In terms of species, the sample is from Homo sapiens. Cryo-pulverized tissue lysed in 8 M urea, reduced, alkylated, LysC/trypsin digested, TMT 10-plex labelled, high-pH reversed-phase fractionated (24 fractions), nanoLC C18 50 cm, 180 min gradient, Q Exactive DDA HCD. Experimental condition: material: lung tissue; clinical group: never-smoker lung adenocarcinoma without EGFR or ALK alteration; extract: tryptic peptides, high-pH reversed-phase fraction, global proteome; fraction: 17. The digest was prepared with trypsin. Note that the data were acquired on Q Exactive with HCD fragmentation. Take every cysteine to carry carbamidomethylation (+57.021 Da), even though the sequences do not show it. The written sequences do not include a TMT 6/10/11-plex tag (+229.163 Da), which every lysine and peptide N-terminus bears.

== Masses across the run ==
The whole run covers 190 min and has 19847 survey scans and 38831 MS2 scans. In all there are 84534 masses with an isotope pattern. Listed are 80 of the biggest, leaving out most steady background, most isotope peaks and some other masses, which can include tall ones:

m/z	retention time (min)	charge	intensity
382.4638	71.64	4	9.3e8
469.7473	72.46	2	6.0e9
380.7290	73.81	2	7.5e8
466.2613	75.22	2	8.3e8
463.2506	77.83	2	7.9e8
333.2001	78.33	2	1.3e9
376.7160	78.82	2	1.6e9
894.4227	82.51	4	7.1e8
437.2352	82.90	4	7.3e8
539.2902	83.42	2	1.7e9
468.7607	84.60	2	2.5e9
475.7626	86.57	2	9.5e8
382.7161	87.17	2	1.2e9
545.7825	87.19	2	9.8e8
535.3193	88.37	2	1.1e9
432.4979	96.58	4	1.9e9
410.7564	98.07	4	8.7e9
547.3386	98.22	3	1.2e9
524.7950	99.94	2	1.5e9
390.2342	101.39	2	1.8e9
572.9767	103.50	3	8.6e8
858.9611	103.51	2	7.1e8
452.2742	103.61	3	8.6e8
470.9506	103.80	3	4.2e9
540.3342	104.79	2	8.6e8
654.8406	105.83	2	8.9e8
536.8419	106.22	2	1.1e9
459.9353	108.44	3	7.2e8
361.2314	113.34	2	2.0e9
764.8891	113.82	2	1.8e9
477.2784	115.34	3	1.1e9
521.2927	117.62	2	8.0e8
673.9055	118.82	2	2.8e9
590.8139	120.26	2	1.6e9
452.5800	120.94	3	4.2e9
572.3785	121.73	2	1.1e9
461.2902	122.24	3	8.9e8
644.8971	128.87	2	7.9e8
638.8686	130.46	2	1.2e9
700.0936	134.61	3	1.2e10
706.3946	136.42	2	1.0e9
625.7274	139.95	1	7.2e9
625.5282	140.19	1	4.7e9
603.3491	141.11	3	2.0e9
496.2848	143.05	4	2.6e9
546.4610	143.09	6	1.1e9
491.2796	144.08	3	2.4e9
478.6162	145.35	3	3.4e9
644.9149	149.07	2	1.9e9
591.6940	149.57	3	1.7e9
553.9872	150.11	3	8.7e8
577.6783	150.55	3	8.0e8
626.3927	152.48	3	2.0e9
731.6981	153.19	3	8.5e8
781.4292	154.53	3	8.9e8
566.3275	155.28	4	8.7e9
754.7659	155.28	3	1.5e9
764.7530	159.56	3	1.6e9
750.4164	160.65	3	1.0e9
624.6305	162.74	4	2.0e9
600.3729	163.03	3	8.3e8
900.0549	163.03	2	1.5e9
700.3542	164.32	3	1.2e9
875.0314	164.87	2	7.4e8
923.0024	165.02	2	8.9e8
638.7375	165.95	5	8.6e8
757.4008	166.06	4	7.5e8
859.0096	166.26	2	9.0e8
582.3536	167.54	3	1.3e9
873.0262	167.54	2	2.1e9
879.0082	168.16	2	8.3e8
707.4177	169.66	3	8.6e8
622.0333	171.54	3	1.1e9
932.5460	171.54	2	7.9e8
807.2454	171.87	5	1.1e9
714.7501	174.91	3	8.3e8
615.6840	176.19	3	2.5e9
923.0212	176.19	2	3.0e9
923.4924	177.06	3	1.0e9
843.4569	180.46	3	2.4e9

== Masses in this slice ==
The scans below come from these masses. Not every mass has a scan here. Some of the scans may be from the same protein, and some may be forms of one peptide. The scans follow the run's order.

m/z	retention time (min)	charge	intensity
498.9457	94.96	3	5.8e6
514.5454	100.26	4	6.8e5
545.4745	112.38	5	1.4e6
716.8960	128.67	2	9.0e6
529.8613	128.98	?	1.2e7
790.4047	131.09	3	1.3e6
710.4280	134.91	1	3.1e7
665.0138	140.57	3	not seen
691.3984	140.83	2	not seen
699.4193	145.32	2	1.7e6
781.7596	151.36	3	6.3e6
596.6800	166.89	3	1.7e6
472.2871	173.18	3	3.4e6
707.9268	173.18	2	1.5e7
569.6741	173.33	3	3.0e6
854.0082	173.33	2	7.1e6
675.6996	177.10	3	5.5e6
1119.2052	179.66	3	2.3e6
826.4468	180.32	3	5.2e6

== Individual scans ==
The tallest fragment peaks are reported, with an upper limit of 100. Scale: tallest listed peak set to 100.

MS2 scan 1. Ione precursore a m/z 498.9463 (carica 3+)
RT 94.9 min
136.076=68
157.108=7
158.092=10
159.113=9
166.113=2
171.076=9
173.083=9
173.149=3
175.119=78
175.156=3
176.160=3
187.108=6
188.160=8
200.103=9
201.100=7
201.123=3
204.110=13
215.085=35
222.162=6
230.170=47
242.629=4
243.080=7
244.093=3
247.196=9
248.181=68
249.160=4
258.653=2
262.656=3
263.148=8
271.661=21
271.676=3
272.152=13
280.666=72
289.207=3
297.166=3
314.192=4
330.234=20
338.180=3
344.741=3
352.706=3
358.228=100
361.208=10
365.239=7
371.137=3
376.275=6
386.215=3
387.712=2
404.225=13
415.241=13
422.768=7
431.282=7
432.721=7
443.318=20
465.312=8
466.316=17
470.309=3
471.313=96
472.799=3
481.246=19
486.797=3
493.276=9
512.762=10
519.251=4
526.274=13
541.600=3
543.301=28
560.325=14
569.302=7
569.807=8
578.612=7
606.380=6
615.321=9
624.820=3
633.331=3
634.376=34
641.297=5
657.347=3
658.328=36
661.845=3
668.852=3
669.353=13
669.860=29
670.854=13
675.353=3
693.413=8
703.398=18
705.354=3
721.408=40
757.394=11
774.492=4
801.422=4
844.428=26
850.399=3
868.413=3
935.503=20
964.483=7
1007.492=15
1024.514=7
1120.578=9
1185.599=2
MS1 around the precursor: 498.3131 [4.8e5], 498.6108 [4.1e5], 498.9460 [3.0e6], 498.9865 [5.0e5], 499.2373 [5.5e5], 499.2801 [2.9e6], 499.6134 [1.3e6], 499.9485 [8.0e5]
Annotation:
y1 +R 175.119
y2++ +R 166.113
y4 +QT 560.325
y4++ 280.666
y5 +D 675.353
y5++ 338.180
y6++ +V 387.712
y8 +YS 1024.514
y8++ 512.762
y9++ +I 569.302
b1 +Q 358.228
b2 +I 471.313
b3 +Y 634.376
b4 +S 721.408
b6 +VD 935.503
y1-H2O 157.108
y1-NH3 158.092
y2-NH3 314.192
y3-NH3 415.241
y4-NH3 543.301
y4-H2O++ 271.661
y4-NH3++ 272.152
y5-H2O 657.347
y5-NH3 658.328
y6-NH3 757.394
y7-NH3 844.428
y8-NH3 1007.492
y9-NH3 1120.578
b4-H2O 703.398
a1 330.234
a2 443.318
a3 606.380
a4 693.413
internal SV-CO 159.113
internal SV 187.108
internal DQ 244.093
internal QTR 386.215
imm(Y) 136.076
whole tag 230.170
y9++ 13C 569.807
Proposed sequence: QIYSVDQTRR
Certainty: very strong
Alternatives: -
Source protein: 1-phosphatidylinositol 4,5-bisphosphate phosphodiesterase gamma-2 (PLCG2, P16885)

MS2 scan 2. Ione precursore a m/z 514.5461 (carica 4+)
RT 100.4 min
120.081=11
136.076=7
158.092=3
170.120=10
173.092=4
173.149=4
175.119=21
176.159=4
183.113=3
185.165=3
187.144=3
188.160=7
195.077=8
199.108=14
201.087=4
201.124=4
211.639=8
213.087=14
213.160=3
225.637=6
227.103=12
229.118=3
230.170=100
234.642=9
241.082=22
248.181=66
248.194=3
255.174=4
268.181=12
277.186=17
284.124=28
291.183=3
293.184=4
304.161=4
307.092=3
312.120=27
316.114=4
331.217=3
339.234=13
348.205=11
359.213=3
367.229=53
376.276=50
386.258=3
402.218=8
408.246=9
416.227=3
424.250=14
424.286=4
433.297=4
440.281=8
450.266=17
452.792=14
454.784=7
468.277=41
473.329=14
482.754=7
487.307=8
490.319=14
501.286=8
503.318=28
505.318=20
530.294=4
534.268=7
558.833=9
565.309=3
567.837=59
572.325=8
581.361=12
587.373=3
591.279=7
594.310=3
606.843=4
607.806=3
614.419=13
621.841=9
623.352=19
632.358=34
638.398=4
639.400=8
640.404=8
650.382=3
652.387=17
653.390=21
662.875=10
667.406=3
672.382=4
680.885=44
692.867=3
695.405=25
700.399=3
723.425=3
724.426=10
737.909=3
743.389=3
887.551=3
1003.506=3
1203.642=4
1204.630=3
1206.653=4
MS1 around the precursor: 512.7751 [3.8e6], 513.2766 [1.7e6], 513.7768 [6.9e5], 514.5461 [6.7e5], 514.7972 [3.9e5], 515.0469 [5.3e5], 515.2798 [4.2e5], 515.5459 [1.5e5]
Annotation:
y1 +K 376.276
y6++ 452.792
y7++ +T 503.318
y8++ +E 567.837
y9++ +E 632.358
y10++ +P 680.885
y11++ +N 737.909
b1 +H 367.229
b2 +T 468.277
b2++ 234.642
b3 +L 581.361
b3++ 291.183
b4 +N 695.405
b4++ 348.205
y3-NH3 614.419
y6-NH3 887.551
y8-H2O++ 558.833
y9-H2O++ 623.352
b2-H2O 450.266
b2-H2O++ 225.637
a1 339.234
a2 440.281
a4 667.406
whole tag 230.170
Proposed sequence: HTLNPEETSSVVRK
Certainty: very strong
Alternatives: -
Source protein: Nucleoporin NUP188 (NUP188, Q5SRE5)

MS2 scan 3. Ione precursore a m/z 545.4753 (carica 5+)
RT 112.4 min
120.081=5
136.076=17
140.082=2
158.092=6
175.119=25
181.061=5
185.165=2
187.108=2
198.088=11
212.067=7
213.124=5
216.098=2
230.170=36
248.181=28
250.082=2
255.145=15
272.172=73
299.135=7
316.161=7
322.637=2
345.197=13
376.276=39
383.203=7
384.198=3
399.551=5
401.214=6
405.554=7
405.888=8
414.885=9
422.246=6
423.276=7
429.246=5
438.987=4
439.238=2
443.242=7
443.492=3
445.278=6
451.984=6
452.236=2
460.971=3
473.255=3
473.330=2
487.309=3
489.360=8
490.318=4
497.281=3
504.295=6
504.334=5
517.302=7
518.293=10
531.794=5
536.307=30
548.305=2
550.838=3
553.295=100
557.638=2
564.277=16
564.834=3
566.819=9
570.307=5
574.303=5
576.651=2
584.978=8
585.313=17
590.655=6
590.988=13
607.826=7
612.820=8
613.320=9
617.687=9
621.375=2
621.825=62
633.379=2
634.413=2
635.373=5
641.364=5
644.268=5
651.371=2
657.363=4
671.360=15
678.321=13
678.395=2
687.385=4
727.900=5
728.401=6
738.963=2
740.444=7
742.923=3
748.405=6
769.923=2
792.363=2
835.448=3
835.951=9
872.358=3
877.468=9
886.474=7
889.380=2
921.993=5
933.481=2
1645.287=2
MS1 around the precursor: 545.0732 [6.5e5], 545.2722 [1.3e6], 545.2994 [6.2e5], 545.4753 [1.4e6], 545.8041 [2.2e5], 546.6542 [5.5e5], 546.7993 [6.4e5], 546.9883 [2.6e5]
Annotation:
y1 +R 175.119
y2 +P 272.172
y3 +E 401.214
y4 +Y 564.277
y5 +N 678.321
y6 +N 792.363
b1 +D 345.197
b2 +Q 473.255
b3 +T 574.303
b4 +I 687.385
b5++ +R 422.246
b7++ +FD 553.295
b8++ +H 621.825
b8+++ 414.885
b9++ +V 671.360
b10++ +I 727.900
b12++ +TN 835.448
y1-NH3 158.092
y2-NH3 255.145
y3-H2O 383.203
y7-NH3 889.380
b8-H2O++ 612.820
internal TN-H2O 198.088
internal TN 216.098
imm(F) 120.081
imm(Y) 136.076
whole tag 230.170
b8-H2O++ 13C 613.320
b10++ 13C 728.401
b12++ 13C 835.951
Proposed sequence: DQTIRFDHVITNM(+15.99)NNNYEPR as its M+1 isotope
Certainty: strong
Alternatives: -
Source protein: Complement C1q subcomponent subunit B (C1QB, P02746)

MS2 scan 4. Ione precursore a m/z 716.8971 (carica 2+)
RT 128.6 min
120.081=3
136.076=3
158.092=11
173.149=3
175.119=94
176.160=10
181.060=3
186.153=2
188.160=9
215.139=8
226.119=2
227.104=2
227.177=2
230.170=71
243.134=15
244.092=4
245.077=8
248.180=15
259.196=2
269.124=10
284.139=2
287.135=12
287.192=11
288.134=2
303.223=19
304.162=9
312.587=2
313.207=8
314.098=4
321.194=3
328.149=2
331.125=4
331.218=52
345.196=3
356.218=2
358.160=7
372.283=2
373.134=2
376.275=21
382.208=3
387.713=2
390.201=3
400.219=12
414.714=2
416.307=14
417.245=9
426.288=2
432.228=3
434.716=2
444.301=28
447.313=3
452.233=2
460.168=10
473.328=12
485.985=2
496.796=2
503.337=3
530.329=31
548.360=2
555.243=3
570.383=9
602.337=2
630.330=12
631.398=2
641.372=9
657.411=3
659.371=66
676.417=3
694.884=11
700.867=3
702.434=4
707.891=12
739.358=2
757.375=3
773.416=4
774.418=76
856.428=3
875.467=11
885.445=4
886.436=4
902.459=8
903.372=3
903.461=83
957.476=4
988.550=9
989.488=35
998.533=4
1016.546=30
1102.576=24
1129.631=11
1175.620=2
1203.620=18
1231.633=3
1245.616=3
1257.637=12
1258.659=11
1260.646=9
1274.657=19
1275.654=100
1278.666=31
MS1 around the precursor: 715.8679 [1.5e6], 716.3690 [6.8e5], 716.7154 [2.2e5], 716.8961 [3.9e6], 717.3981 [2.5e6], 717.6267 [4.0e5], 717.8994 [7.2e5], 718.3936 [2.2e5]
Annotation:
y1 +R 175.119
y2 +E 304.162
y3 +L 417.245
y4 +I 530.329
y5 +E 659.371
y7 +QD 902.459
y8 +S 989.488
y9 +I 1102.576
b1 +T 331.218
b2 +I 444.301
b5 +SQD 774.418
b6 +E 903.461
b7 +I 1016.546
b8 +L 1129.631
y1-NH3 158.092
y2-NH3 287.135
y3-NH3 400.219
y6-NH3 757.375
b2-H2O 426.288
b6-H2O 885.445
b6-NH3 886.436
b7-H2O 998.533
a1 303.223
a2 416.307
a3 503.337
a6 875.467
a7 988.550
prec-H2O++ 707.891
internal EI-CO 215.139
internal IL 227.177
internal EI 243.134
internal QD 244.092
internal DE 245.077
internal SQD 331.125
internal EIL 356.218
internal DEI 358.160
internal QDE 373.134
internal SQDE 460.168
whole tag 230.170
Proposed sequence: TISQDEILER
Certainty: very strong
Alternatives: -
Source protein: Peroxisomal bifunctional enzyme (EHHADH, Q08426)

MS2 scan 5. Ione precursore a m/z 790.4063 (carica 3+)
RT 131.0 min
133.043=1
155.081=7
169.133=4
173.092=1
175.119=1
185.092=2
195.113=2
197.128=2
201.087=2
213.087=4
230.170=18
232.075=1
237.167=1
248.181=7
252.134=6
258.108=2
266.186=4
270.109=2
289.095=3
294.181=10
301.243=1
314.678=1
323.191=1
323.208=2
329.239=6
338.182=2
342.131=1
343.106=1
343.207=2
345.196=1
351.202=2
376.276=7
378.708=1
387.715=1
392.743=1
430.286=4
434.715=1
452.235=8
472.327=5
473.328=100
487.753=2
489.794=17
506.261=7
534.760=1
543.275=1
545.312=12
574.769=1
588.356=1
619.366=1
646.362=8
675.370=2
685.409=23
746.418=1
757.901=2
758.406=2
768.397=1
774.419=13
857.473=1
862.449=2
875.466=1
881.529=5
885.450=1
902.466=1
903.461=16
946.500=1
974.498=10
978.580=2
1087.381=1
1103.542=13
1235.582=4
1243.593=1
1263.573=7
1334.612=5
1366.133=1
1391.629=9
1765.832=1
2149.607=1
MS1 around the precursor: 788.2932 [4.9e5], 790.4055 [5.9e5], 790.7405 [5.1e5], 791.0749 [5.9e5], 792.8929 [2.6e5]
Annotation:
y1 +K 376.276
y2 +P 473.328
y2++ 237.167
y3 +D 588.356
y4 +P 685.409
y4++ 343.207
y5++ +V 392.743
y6 +P 881.529
y7 +P 978.580
y7++ 489.794
b1 +V 329.239
b2 +T 430.286
b3 +D 545.312
b4 +T 646.362
b5 +Q 774.419
b6 +E 903.461
b7 +A 974.498
b8 +E 1103.542
b9 +C 1263.573
b10 +A 1334.612
b11 +G 1391.629
b6-H2O 885.450
a1 301.243
a6 875.466
a7 946.500
a9 1235.582
internal GP 155.081
internal PV-CO 169.133
internal EA-CO 173.092
internal PD-CO 185.092
internal PP 195.113
internal PV 197.128
internal EA 201.087
internal PD 213.087
internal CA 232.075
internal GPP 252.134
internal QE 258.108
internal CAG 289.095
internal PPV 294.181
internal GPPV 351.202
internal PPVPD 506.261
imm(C(cam)) 133.043
whole tag 230.170
Proposed sequence: VTDTQEAECAGPPVPDPK
Certainty: very strong
Alternatives: -
Source protein: Tetratricopeptide repeat protein 1 (TTC1, Q99614)

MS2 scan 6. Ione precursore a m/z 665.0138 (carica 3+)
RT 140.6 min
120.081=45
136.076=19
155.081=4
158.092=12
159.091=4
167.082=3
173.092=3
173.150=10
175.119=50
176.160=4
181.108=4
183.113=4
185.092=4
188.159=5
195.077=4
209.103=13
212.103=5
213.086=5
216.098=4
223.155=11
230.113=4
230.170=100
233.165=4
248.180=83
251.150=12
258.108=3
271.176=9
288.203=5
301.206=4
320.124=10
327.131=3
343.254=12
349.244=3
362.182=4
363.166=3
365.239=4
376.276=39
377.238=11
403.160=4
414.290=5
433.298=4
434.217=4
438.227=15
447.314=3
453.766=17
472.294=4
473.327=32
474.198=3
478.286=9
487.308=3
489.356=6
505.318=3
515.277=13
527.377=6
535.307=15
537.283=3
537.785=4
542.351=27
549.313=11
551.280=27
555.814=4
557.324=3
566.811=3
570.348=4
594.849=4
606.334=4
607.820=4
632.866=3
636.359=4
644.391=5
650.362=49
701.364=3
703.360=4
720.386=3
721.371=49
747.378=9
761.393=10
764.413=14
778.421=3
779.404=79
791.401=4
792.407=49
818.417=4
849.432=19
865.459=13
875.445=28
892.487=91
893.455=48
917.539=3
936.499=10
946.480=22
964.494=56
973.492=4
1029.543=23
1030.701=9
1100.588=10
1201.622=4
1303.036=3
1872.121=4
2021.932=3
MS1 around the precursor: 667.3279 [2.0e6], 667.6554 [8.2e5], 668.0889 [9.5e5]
Annotation:
y1 +R 175.119
y2 +I 288.203
y5 +GGF 549.313
y6 +T 650.362
y7 +E 779.404
y8 +L 892.487
y9 +H 1029.543
y9++ 515.277
y10 +A 1100.588
y11 +T 1201.622
b1 +F 377.238
b2 +T 478.286
b3 +G 535.307
b5 +EG 721.371
b6 +A 792.407
b7 +T 893.455
b8 +A 964.494
b9++ +H 551.280
b10++ +L 607.820
y1-NH3 158.092
y2-NH3 271.176
y7-H2O 761.393
b5-H2O 703.360
b7-H2O 875.445
b8-H2O 946.480
a1 349.244
a6 764.413
a7 865.459
a8 936.499
internal AT-H2O 155.081
internal AT 173.092
internal AH-CO 181.108
internal AH 209.103
internal GAT-H2O 212.103
internal TGG 216.098
internal HL-CO 223.155
internal GAT 230.113
internal HL 251.150
internal EGA 258.108
internal TGGF 363.166
imm(F) 120.081
whole tag 230.170
Proposed sequence: FTGEGATAHLETGGFIR
Certainty: very strong
Alternatives: -
Source protein: Choline dehydrogenase, mitochondrial (CHDH, Q8NE62)

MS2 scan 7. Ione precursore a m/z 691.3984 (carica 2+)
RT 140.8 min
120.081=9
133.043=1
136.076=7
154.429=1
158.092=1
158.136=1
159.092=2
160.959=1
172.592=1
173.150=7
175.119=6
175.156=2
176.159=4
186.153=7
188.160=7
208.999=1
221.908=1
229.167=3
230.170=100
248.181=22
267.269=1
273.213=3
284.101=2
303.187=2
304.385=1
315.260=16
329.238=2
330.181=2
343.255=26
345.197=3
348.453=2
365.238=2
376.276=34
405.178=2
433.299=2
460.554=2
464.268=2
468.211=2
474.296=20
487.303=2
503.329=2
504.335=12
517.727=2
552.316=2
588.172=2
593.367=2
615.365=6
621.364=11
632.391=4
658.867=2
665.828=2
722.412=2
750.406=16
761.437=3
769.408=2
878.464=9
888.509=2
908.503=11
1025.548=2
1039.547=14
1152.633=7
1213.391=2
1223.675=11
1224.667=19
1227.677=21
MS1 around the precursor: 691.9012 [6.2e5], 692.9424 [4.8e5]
Annotation:
y1 +K 376.276
y2 +Q 504.335
y3 +Q 632.391
y4 +E 761.437
y5 +F 908.503
y6 +M 1039.547
b1 +L 343.255
b2 +M 474.296
b3 +F 621.364
b4 +E 750.406
b5 +Q 878.464
y2-NH3 487.303
y3-NH3 615.365
a1 315.260
a3 593.367
a4 722.412
internal FEQ 405.178
imm(F) 120.081
whole tag 230.170
Proposed sequence: LMFEQQK
Certainty: very strong
Alternatives: -
Source protein: 1-phosphatidylinositol 4,5-bisphosphate phosphodiesterase gamma-2 (PLCG2, P16885)

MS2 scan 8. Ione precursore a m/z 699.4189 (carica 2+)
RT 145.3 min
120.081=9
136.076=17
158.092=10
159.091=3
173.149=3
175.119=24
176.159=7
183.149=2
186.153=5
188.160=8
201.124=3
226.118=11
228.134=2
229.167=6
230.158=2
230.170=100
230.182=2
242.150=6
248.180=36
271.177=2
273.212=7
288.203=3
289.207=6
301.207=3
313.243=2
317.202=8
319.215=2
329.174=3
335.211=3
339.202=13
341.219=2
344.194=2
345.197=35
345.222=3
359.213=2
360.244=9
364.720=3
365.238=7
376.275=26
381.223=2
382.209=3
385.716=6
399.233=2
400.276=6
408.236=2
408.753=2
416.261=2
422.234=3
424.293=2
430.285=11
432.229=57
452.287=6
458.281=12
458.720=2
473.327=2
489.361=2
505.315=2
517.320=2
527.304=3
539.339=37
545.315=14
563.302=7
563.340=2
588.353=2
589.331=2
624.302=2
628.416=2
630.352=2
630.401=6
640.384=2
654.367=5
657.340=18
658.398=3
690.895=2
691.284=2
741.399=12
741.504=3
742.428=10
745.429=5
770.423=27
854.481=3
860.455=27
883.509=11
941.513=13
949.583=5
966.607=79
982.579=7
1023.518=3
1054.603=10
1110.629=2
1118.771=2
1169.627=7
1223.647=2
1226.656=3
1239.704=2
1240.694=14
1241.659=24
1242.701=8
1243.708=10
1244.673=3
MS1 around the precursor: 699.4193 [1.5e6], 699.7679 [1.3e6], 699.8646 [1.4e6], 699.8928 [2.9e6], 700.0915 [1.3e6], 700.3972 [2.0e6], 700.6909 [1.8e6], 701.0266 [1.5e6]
Annotation:
y1 +R 175.119
y2 +L 288.203
y3 +Q 416.261
y5 +IV 628.416
y6 +L 741.504
y8 +PQ 966.607
b1 +S 317.202
b2 +D 432.229
b4 +PQ 657.340
b5 +L 770.423
b6 +I 883.509
b7 +V 982.579
b8 +Q 1110.629
y1-NH3 158.092
y2-NH3 271.177
y3-NH3 399.233
y8-NH3 949.583
a1 289.207
a5 742.428
internal PQL 339.202
internal IVQ 341.219
internal PQLI 452.287
whole tag 230.170
Proposed sequence: SDPQLIVQLR
Certainty: very strong
Alternatives: -
Source protein: Tumor necrosis factor receptor type 1-associated DEATH domain protein (TRADD, Q15628)

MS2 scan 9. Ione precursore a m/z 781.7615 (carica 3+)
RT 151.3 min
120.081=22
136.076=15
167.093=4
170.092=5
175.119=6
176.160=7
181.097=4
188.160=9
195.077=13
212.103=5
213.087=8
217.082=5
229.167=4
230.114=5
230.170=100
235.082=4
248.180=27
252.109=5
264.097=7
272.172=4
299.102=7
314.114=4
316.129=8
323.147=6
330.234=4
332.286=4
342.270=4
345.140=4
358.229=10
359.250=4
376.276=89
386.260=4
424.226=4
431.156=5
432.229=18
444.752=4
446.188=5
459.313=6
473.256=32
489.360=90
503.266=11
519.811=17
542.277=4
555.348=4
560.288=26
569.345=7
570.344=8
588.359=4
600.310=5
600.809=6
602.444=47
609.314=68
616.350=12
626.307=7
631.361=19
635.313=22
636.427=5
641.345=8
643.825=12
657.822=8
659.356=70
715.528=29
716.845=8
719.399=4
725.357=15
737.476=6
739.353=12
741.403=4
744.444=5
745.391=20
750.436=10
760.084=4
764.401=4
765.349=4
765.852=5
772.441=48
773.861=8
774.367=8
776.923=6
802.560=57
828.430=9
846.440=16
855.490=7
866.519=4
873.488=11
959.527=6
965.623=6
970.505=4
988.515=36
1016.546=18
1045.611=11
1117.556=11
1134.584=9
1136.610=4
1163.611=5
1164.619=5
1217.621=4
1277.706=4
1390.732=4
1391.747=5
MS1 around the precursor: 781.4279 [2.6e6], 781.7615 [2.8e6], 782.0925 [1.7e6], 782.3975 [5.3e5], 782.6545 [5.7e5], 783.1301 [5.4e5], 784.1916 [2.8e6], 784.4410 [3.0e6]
Annotation:
y1 +K 376.276
y2 +L 489.360
y3 +I 602.444
y4 +L 715.528
y5 +S 802.560
y6 +Y 965.623
b1 +Q 358.229
b2 +D 473.256
b3 +S 560.288
b4 +V 659.356
b5 +I 772.441
b6 +T 873.488
b7 +D 988.515
b8 +E 1117.556
y1-NH3 359.250
b3-H2O 542.277
b4-H2O 641.345
b7-H2O 970.505
a1 330.234
a4 631.361
a5 744.444
internal TD 217.082
imm(Y) 136.076
whole tag 230.170
Proposed sequence: QDSVITDEM(+15.99)NYSLILK
Certainty: strong
Alternatives: -
Source protein: Glutamate--cysteine ligase catalytic subunit (GCLC, P48506)

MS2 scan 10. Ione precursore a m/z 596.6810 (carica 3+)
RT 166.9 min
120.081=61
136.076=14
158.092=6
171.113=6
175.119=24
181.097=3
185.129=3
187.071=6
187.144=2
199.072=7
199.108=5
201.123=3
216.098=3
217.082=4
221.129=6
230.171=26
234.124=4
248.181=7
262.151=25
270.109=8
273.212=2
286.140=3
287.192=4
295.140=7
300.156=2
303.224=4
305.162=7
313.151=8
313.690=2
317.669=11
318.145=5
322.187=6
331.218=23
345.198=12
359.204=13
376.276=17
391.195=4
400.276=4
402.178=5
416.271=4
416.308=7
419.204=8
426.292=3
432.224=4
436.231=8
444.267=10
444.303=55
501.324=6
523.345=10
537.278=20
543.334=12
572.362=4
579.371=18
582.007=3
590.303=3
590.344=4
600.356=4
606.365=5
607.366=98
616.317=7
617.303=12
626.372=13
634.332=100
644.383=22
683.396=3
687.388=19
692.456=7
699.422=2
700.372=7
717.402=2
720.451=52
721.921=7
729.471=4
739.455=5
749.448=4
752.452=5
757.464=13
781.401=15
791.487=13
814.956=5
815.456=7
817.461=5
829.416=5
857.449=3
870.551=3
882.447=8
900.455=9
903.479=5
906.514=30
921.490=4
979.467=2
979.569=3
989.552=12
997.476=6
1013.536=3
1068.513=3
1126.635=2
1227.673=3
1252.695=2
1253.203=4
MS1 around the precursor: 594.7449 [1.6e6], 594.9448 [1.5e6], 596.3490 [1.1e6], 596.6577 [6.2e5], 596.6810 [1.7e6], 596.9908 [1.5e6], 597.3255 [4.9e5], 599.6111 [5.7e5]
Annotation:
y1 +R 175.119
y2 +S 262.151
y3 +E 391.195
y6 +GLR 717.402
y6++ 359.204
y13++ 721.921
b1 +D 345.198
b2 +V 444.267
b3 +V 543.334
b4 +T 644.383
b5 +L 757.464
b6 +L 870.551
y1-NH3 158.092
y6-NH3 700.372
y7-NH3 829.416
y8-NH3 900.455
y9-NH3 1013.536
y11-NH3 1227.673
b4-H2O 626.372
b5-H2O 739.455
a2 416.271
a5 729.471
prec-H2O+++ 590.344
whole tag 230.171
Proposed sequence: DVVTLLAEGLRESR as its M+1 isotope
Certainty: very strong
Alternatives: -
Source protein: Branched-chain alpha-ketoacid dehydrogenase kinase (BCKDK, O14874)

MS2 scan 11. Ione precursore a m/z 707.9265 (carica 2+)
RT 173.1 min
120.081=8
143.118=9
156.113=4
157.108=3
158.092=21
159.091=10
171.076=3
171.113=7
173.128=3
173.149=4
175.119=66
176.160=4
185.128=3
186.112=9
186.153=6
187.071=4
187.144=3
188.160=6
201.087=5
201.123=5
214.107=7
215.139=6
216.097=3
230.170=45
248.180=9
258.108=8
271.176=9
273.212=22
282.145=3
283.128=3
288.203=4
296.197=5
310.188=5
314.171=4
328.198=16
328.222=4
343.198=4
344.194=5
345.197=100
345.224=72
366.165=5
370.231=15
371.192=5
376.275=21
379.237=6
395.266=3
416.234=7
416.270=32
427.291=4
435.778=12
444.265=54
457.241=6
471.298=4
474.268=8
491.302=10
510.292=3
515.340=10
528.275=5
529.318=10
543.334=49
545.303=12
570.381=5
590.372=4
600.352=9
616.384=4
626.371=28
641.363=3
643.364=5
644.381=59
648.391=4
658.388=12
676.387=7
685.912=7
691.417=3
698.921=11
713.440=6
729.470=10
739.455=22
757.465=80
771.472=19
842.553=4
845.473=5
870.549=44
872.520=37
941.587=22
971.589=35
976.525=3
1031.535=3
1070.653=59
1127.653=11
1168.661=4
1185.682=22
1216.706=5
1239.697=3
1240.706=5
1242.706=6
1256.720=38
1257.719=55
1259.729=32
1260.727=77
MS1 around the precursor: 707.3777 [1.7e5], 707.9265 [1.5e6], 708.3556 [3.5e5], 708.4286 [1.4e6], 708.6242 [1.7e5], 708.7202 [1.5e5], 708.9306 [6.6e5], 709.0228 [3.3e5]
Annotation:
y1 +R 175.119
y2 +L 288.203
y3 +G 345.224
y4 +E 474.268
y5 +A 545.303
y6 +L 658.388
y7 +L 771.472
y8 +T 872.520
y9 +V 971.589
y10 +V 1070.653
b1 +D 345.197
b2 +V 444.265
b3 +V 543.334
b4 +T 644.381
b5 +L 757.465
b6 +L 870.549
b7 +A 941.587
b9 +EG 1127.653
y1-H2O 157.108
y1-NH3 158.092
y2-NH3 271.176
y3-NH3 328.198
y4-NH3 457.241
y5-NH3 528.275
y6-NH3 641.363
b4-H2O 626.371
b5-H2O 739.455
a2 416.270
a3 515.340
a4 616.384
a5 729.470
a6 842.553
prec-H2O++ 698.921
internal GL-CO 143.118
internal GL 171.113
internal VT-CO 173.128
internal LA 185.128
internal EG 187.071
internal TL-CO 187.144
internal AE 201.087
internal VT 201.123
internal TL 215.139
internal AEG 258.108
internal LAE 314.171
internal TLL 328.222
internal LAEG 371.192
internal VTLL 427.291
whole tag 230.170
Proposed sequence: DVVTLLAEGLR
Certainty: very strong
Alternatives: -
Source protein: Branched-chain alpha-ketoacid dehydrogenase kinase (BCKDK, O14874)

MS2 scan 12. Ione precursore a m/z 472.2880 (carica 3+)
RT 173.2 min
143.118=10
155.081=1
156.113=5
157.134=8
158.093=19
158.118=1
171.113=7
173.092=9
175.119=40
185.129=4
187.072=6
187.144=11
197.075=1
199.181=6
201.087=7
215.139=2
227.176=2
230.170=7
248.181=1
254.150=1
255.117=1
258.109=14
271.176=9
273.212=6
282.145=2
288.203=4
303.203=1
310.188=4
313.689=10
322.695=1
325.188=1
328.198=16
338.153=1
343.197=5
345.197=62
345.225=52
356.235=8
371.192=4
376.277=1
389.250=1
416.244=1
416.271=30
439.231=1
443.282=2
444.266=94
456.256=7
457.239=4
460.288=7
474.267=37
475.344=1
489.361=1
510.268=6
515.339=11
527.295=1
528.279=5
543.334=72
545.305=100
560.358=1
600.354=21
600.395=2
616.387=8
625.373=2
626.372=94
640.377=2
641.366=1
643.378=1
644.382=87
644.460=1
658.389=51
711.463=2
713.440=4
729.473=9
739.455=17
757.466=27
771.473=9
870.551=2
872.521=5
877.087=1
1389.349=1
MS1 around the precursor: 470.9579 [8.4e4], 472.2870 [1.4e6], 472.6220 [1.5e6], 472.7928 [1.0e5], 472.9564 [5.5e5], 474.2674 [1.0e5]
Same neutral mass as scan 11, in a different charge state and at about the same time. Recurring here: that scan's y1, y2, y3, y4, y5, y6, y7 and y8.
Annotation:
y1 +R 175.119
y2 +L 288.203
y3 +G 345.225
y4 +E 474.267
y5 +A 545.305
y6 +L 658.389
y7 +L 771.473
y8 +T 872.521
b1 +D 345.197
b2 +V 444.266
b3 +V 543.334
b4 +T 644.382
b5 +L 757.466
b6 +L 870.551
y1-NH3 158.093
y2-NH3 271.176
y3-NH3 328.198
y4-H2O 456.256
y4-NH3 457.239
y5-H2O 527.295
y5-NH3 528.279
y6-H2O 640.377
y6-NH3 641.366
b4-H2O 626.372
b5-H2O 739.455
a2 416.271
a3 515.339
a4 616.387
a5 729.473
internal GL-CO 143.118
internal LA-CO 157.134
internal GL 171.113
internal AE-CO 173.092
internal LA 185.129
internal EG 187.072
internal TL-CO 187.144
internal LL-CO 199.181
internal AE 201.087
internal TL 215.139
internal LL 227.176
internal AEG 258.109
internal LAEG 371.192
whole tag 230.170
Proposed sequence: DVVTLLAEGLR
Certainty: very strong
Alternatives: -
Source protein: Branched-chain alpha-ketoacid dehydrogenase kinase (BCKDK, O14874)

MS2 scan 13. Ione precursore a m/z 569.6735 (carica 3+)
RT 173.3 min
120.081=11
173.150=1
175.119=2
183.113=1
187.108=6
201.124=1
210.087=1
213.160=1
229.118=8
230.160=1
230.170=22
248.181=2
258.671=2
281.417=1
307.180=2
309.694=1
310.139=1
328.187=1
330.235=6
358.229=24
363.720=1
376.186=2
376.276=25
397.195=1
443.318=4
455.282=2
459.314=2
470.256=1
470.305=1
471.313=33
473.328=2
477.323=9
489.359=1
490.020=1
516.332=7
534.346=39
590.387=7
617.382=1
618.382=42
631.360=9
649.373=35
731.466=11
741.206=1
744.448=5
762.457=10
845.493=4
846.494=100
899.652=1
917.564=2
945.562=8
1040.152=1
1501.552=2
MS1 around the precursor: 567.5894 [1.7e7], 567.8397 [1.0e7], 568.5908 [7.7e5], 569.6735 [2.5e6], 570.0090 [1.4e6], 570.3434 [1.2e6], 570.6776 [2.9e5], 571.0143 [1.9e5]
Annotation:
y1 +K 376.276
y2 +T 477.323
y3 +G 534.346
y4 +D 649.373
y5 +L 762.457
b1 +Q 358.229
b2 +L 471.313
b3 +F 618.382
b4 +L 731.466
b5 +D 846.494
b6 +V 945.562
y2-H2O 459.314
y2-H2O++ 230.160
y3-H2O 516.332
y3-H2O++ 258.671
y4-H2O 631.360
y5-H2O 744.448
a1 330.235
a2 443.318
a3 590.387
a6 917.564
internal LD-CO 201.124
internal VL 213.160
internal LD 229.118
internal LDV 328.187
internal FLD 376.186
imm(F) 120.081
whole tag 230.170
Proposed sequence: QLFLDVLDGTK
Certainty: very strong
Alternatives: -
Source protein: Nucleoporin NUP188 (NUP188, Q5SRE5)

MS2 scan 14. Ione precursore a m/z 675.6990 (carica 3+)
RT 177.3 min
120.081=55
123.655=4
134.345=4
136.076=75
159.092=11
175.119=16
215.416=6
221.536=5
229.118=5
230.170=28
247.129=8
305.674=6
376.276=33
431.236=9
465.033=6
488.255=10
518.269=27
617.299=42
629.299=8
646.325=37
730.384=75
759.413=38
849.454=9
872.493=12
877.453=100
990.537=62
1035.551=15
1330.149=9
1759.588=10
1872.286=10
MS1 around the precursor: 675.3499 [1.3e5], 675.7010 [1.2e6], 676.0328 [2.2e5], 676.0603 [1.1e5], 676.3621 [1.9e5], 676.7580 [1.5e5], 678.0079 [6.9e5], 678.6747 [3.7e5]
Annotation:
y1 +R 175.119
y4 +GQA 431.236
y5 +S 518.269
y6 +Q 646.325
y7 +L 759.413
y8 +L 872.493
y9 +Y 1035.551
b2 +EE 488.255
b3 +E 617.299
b4 +L 730.384
b5 +F 877.453
b6 +L 990.537
y6-NH3 629.299
a5 849.454
imm(F) 120.081
imm(Y) 136.076
whole tag 230.170
Proposed sequence: EEELFLYLLQSGQAR
Certainty: very strong
Alternatives: -
Source protein: Peroxisomal bifunctional enzyme (EHHADH, Q08426)

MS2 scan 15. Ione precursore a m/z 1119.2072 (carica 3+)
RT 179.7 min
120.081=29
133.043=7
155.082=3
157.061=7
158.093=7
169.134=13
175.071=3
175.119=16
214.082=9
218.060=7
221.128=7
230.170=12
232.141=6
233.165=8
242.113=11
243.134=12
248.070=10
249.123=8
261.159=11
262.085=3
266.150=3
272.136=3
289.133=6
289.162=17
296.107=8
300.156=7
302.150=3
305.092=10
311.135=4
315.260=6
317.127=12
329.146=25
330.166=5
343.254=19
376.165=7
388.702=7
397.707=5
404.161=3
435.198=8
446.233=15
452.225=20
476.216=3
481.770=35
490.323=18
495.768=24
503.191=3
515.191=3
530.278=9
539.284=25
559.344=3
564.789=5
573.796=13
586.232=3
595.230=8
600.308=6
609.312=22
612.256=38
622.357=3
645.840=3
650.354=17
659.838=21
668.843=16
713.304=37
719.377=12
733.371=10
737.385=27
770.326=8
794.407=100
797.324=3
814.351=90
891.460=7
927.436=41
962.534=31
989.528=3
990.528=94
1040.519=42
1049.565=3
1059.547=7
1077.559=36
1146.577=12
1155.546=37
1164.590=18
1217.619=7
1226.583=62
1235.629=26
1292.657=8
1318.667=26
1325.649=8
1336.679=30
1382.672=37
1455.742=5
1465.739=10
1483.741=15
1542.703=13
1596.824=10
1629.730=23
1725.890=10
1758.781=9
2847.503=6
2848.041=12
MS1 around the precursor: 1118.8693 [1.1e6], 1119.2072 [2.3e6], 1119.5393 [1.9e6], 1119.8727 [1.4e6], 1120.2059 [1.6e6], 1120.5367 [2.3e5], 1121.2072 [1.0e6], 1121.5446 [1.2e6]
Annotation:
y1 +R 175.119
y2 +G 232.141
y3 +G 289.162
y4 +Y 452.225
y5 +C 612.256
y6 +T 713.304
y7 +T 814.351
y8 +I 927.436
y9 +L 1040.519
y10 +D 1155.546
y11 +A 1226.583
y12 +V 1325.649
y13 +G 1382.672
y14 +C 1542.703
y15 +S 1629.730
y16 +E 1758.781
b1 +L 343.254
b2 +F 490.323
b3 +C 650.354
b4 +S 737.385
b5 +G 794.407
b6 +P 891.460
b7 +V 990.528
b8 +S 1077.559
b9 +S 1164.590
b10 +A 1235.629
b11 +T 1336.679
b12 +F 1483.741
b13 +L 1596.824
y1-NH3 158.093
y3-NH3 272.136
y4-NH3 435.198
y5-NH3 595.230
y7-NH3 797.324
b4-H2O 719.377
b8-H2O 1059.547
b9-H2O 1146.577
b10-H2O 1217.619
b11-H2O 1318.667
b12-H2O 1465.739
a1 315.260
a3 622.357
a7 962.534
a8 1049.565
a12 1455.742
internal GP 155.082
internal SS-H2O 157.061
internal SS 175.071
internal CG 218.060
internal TF-CO 221.128
internal FL-CO 233.165
internal SGP 242.113
internal LE 243.134
internal CS 248.070
internal TF 249.123
internal FL 261.159
internal TC 262.085
internal ADL 300.156
internal CSG 305.092
internal CGV 317.127
internal LES 330.166
internal SCGV 404.161
internal ITTC 476.216
imm(F) 120.081
imm(C(cam)) 133.043
whole tag 230.170
Proposed sequence: LFCSGPVSSATFLESCGVADLITTCYGGR as its M+1 isotope
Certainty: very strong
Alternatives: -
Source protein: Glycerol-3-phosphate dehydrogenase [NAD(+)], cytoplasmic (GPD1, P21695)

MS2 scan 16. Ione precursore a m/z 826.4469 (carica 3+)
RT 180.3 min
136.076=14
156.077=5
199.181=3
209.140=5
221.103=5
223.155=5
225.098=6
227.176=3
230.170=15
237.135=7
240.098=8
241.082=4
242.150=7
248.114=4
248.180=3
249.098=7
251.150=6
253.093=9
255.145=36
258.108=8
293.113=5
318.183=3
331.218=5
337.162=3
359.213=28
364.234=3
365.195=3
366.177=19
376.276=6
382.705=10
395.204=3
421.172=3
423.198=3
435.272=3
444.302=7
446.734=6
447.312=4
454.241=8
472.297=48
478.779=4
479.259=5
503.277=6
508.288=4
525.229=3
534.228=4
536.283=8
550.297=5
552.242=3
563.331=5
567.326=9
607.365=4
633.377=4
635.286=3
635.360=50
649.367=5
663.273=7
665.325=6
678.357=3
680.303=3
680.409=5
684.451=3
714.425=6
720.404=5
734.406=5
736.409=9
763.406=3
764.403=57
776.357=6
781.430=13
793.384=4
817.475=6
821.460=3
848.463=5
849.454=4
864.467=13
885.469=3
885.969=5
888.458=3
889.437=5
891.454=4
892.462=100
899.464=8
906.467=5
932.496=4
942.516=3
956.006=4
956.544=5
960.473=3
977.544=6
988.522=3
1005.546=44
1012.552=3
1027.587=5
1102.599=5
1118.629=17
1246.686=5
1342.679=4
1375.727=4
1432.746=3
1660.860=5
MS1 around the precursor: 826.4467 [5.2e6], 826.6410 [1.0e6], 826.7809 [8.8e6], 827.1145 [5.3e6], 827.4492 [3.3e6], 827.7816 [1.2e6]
Annotation:
y2 +HV 255.145
y4 +AQ 454.241
y5 +L 567.326
y6 +L 680.409
y7 +H 817.475
y8 +D 932.496
y10 +GI 1102.599
b1 +E 359.213
b2 +I 472.297
b3 +Y 635.360
b4 +E 764.403
b5 +Q 892.462
b6 +L 1005.546
b7 +L 1118.629
b8 +Q 1246.686
b9 +E 1375.727
b10 +G 1432.746
b12 +ID 1660.860
b13++ +H 899.464
b14++ +L 956.006
b15++ +L 1012.552
y2-H2O 237.135
y3-H2O 365.195
y3-NH3 366.177
y5-NH3 550.297
y12-NH3 1342.679
y15-H2O++ 848.463
b6-NH3 988.522
a1 331.218
a2 444.302
a3 607.365
a4 736.409
a5 864.467
a6 977.544
internal LL-CO 199.181
internal HL-CO 223.155
internal DH-CO 225.098
internal LL 227.176
internal EQ-H2O 240.098
internal QL 242.150
internal HL 251.150
internal DH 253.093
internal EQ 258.108
internal YE 293.113
internal AQH 337.162
internal HLL 364.234
internal YEQ 421.172
internal GIDH 423.198
internal HLLA 435.272
internal IDHL 479.259
imm(Y) 136.076
whole tag 230.170
Proposed sequence: EIYEQLLQEGIDHLLAQHV
Certainty: very strong
Alternatives: -
Source protein: Glutamate--cysteine ligase catalytic subunit (GCLC, P48506)

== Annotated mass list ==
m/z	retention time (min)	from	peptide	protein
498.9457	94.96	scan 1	QIYSVDQTRR	PLCG2
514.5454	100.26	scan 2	HTLNPEETSSVVRK	NUP188
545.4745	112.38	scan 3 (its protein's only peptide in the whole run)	DQTIRFDHVITNM(+15.99)NNNYEPR as its M+1 isotope	C1QB (rests on one peptide)
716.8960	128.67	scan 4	TISQDEILER	EHHADH
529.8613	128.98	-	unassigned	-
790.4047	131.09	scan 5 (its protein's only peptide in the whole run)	VTDTQEAECAGPPVPDPK	TTC1 (rests on one peptide)
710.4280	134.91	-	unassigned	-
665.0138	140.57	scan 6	FTGEGATAHLETGGFIR	CHDH
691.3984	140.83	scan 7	LMFEQQK	PLCG2
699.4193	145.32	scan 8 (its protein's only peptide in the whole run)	SDPQLIVQLR	TRADD (rests on one peptide)
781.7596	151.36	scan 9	QDSVITDEM(+15.99)NYSLILK	GCLC
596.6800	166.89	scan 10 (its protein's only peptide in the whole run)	DVVTLLAEGLRESR as its M+1 isotope	BCKDK (rests on one peptide)
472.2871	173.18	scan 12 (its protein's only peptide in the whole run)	DVVTLLAEGLR	BCKDK (rests on one peptide)
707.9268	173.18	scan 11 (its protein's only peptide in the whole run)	DVVTLLAEGLR	BCKDK (rests on one peptide)
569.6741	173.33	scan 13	QLFLDVLDGTK	NUP188
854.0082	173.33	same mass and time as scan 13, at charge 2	QLFLDVLDGTK	NUP188
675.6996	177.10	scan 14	EEELFLYLLQSGQAR	EHHADH
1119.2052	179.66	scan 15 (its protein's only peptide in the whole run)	LFCSGPVSSATFLESCGVADLITTCYGGR as its M+1 isotope	GPD1 (rests on one peptide)
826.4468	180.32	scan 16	EIYEQLLQEGIDHLLAQHV	GCLC

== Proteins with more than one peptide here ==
- Scans 1 and 7: 2 peptides of 1-phosphatidylinositol 4,5-bisphosphate phosphodiesterase gamma-2 (PLCG2, P16885). These scans cover residues 149-158 and 209-215 of its 1265 residues.
- Scans 2 and 13: 2 peptides of Nucleoporin NUP188 (NUP188, Q5SRE5). These scans cover residues 331-344 and 1131-1141 of its 1749 residues.
- Scans 4 and 14: 2 peptides of Peroxisomal bifunctional enzyme (EHHADH, Q08426). These scans cover residues 252-266 and 613-622 of its 723 residues.
- Scans 9 and 16: 2 peptides of Glutamate--cysteine ligase catalytic subunit (GCLC, P48506). These scans cover residues 353-371 and 589-604 of its 637 residues.
- Scans 10, 11 and 12: 2 peptides of Branched-chain alpha-ketoacid dehydrogenase kinase (BCKDK, O14874). These scans cover residues 164-177 of its 412 residues.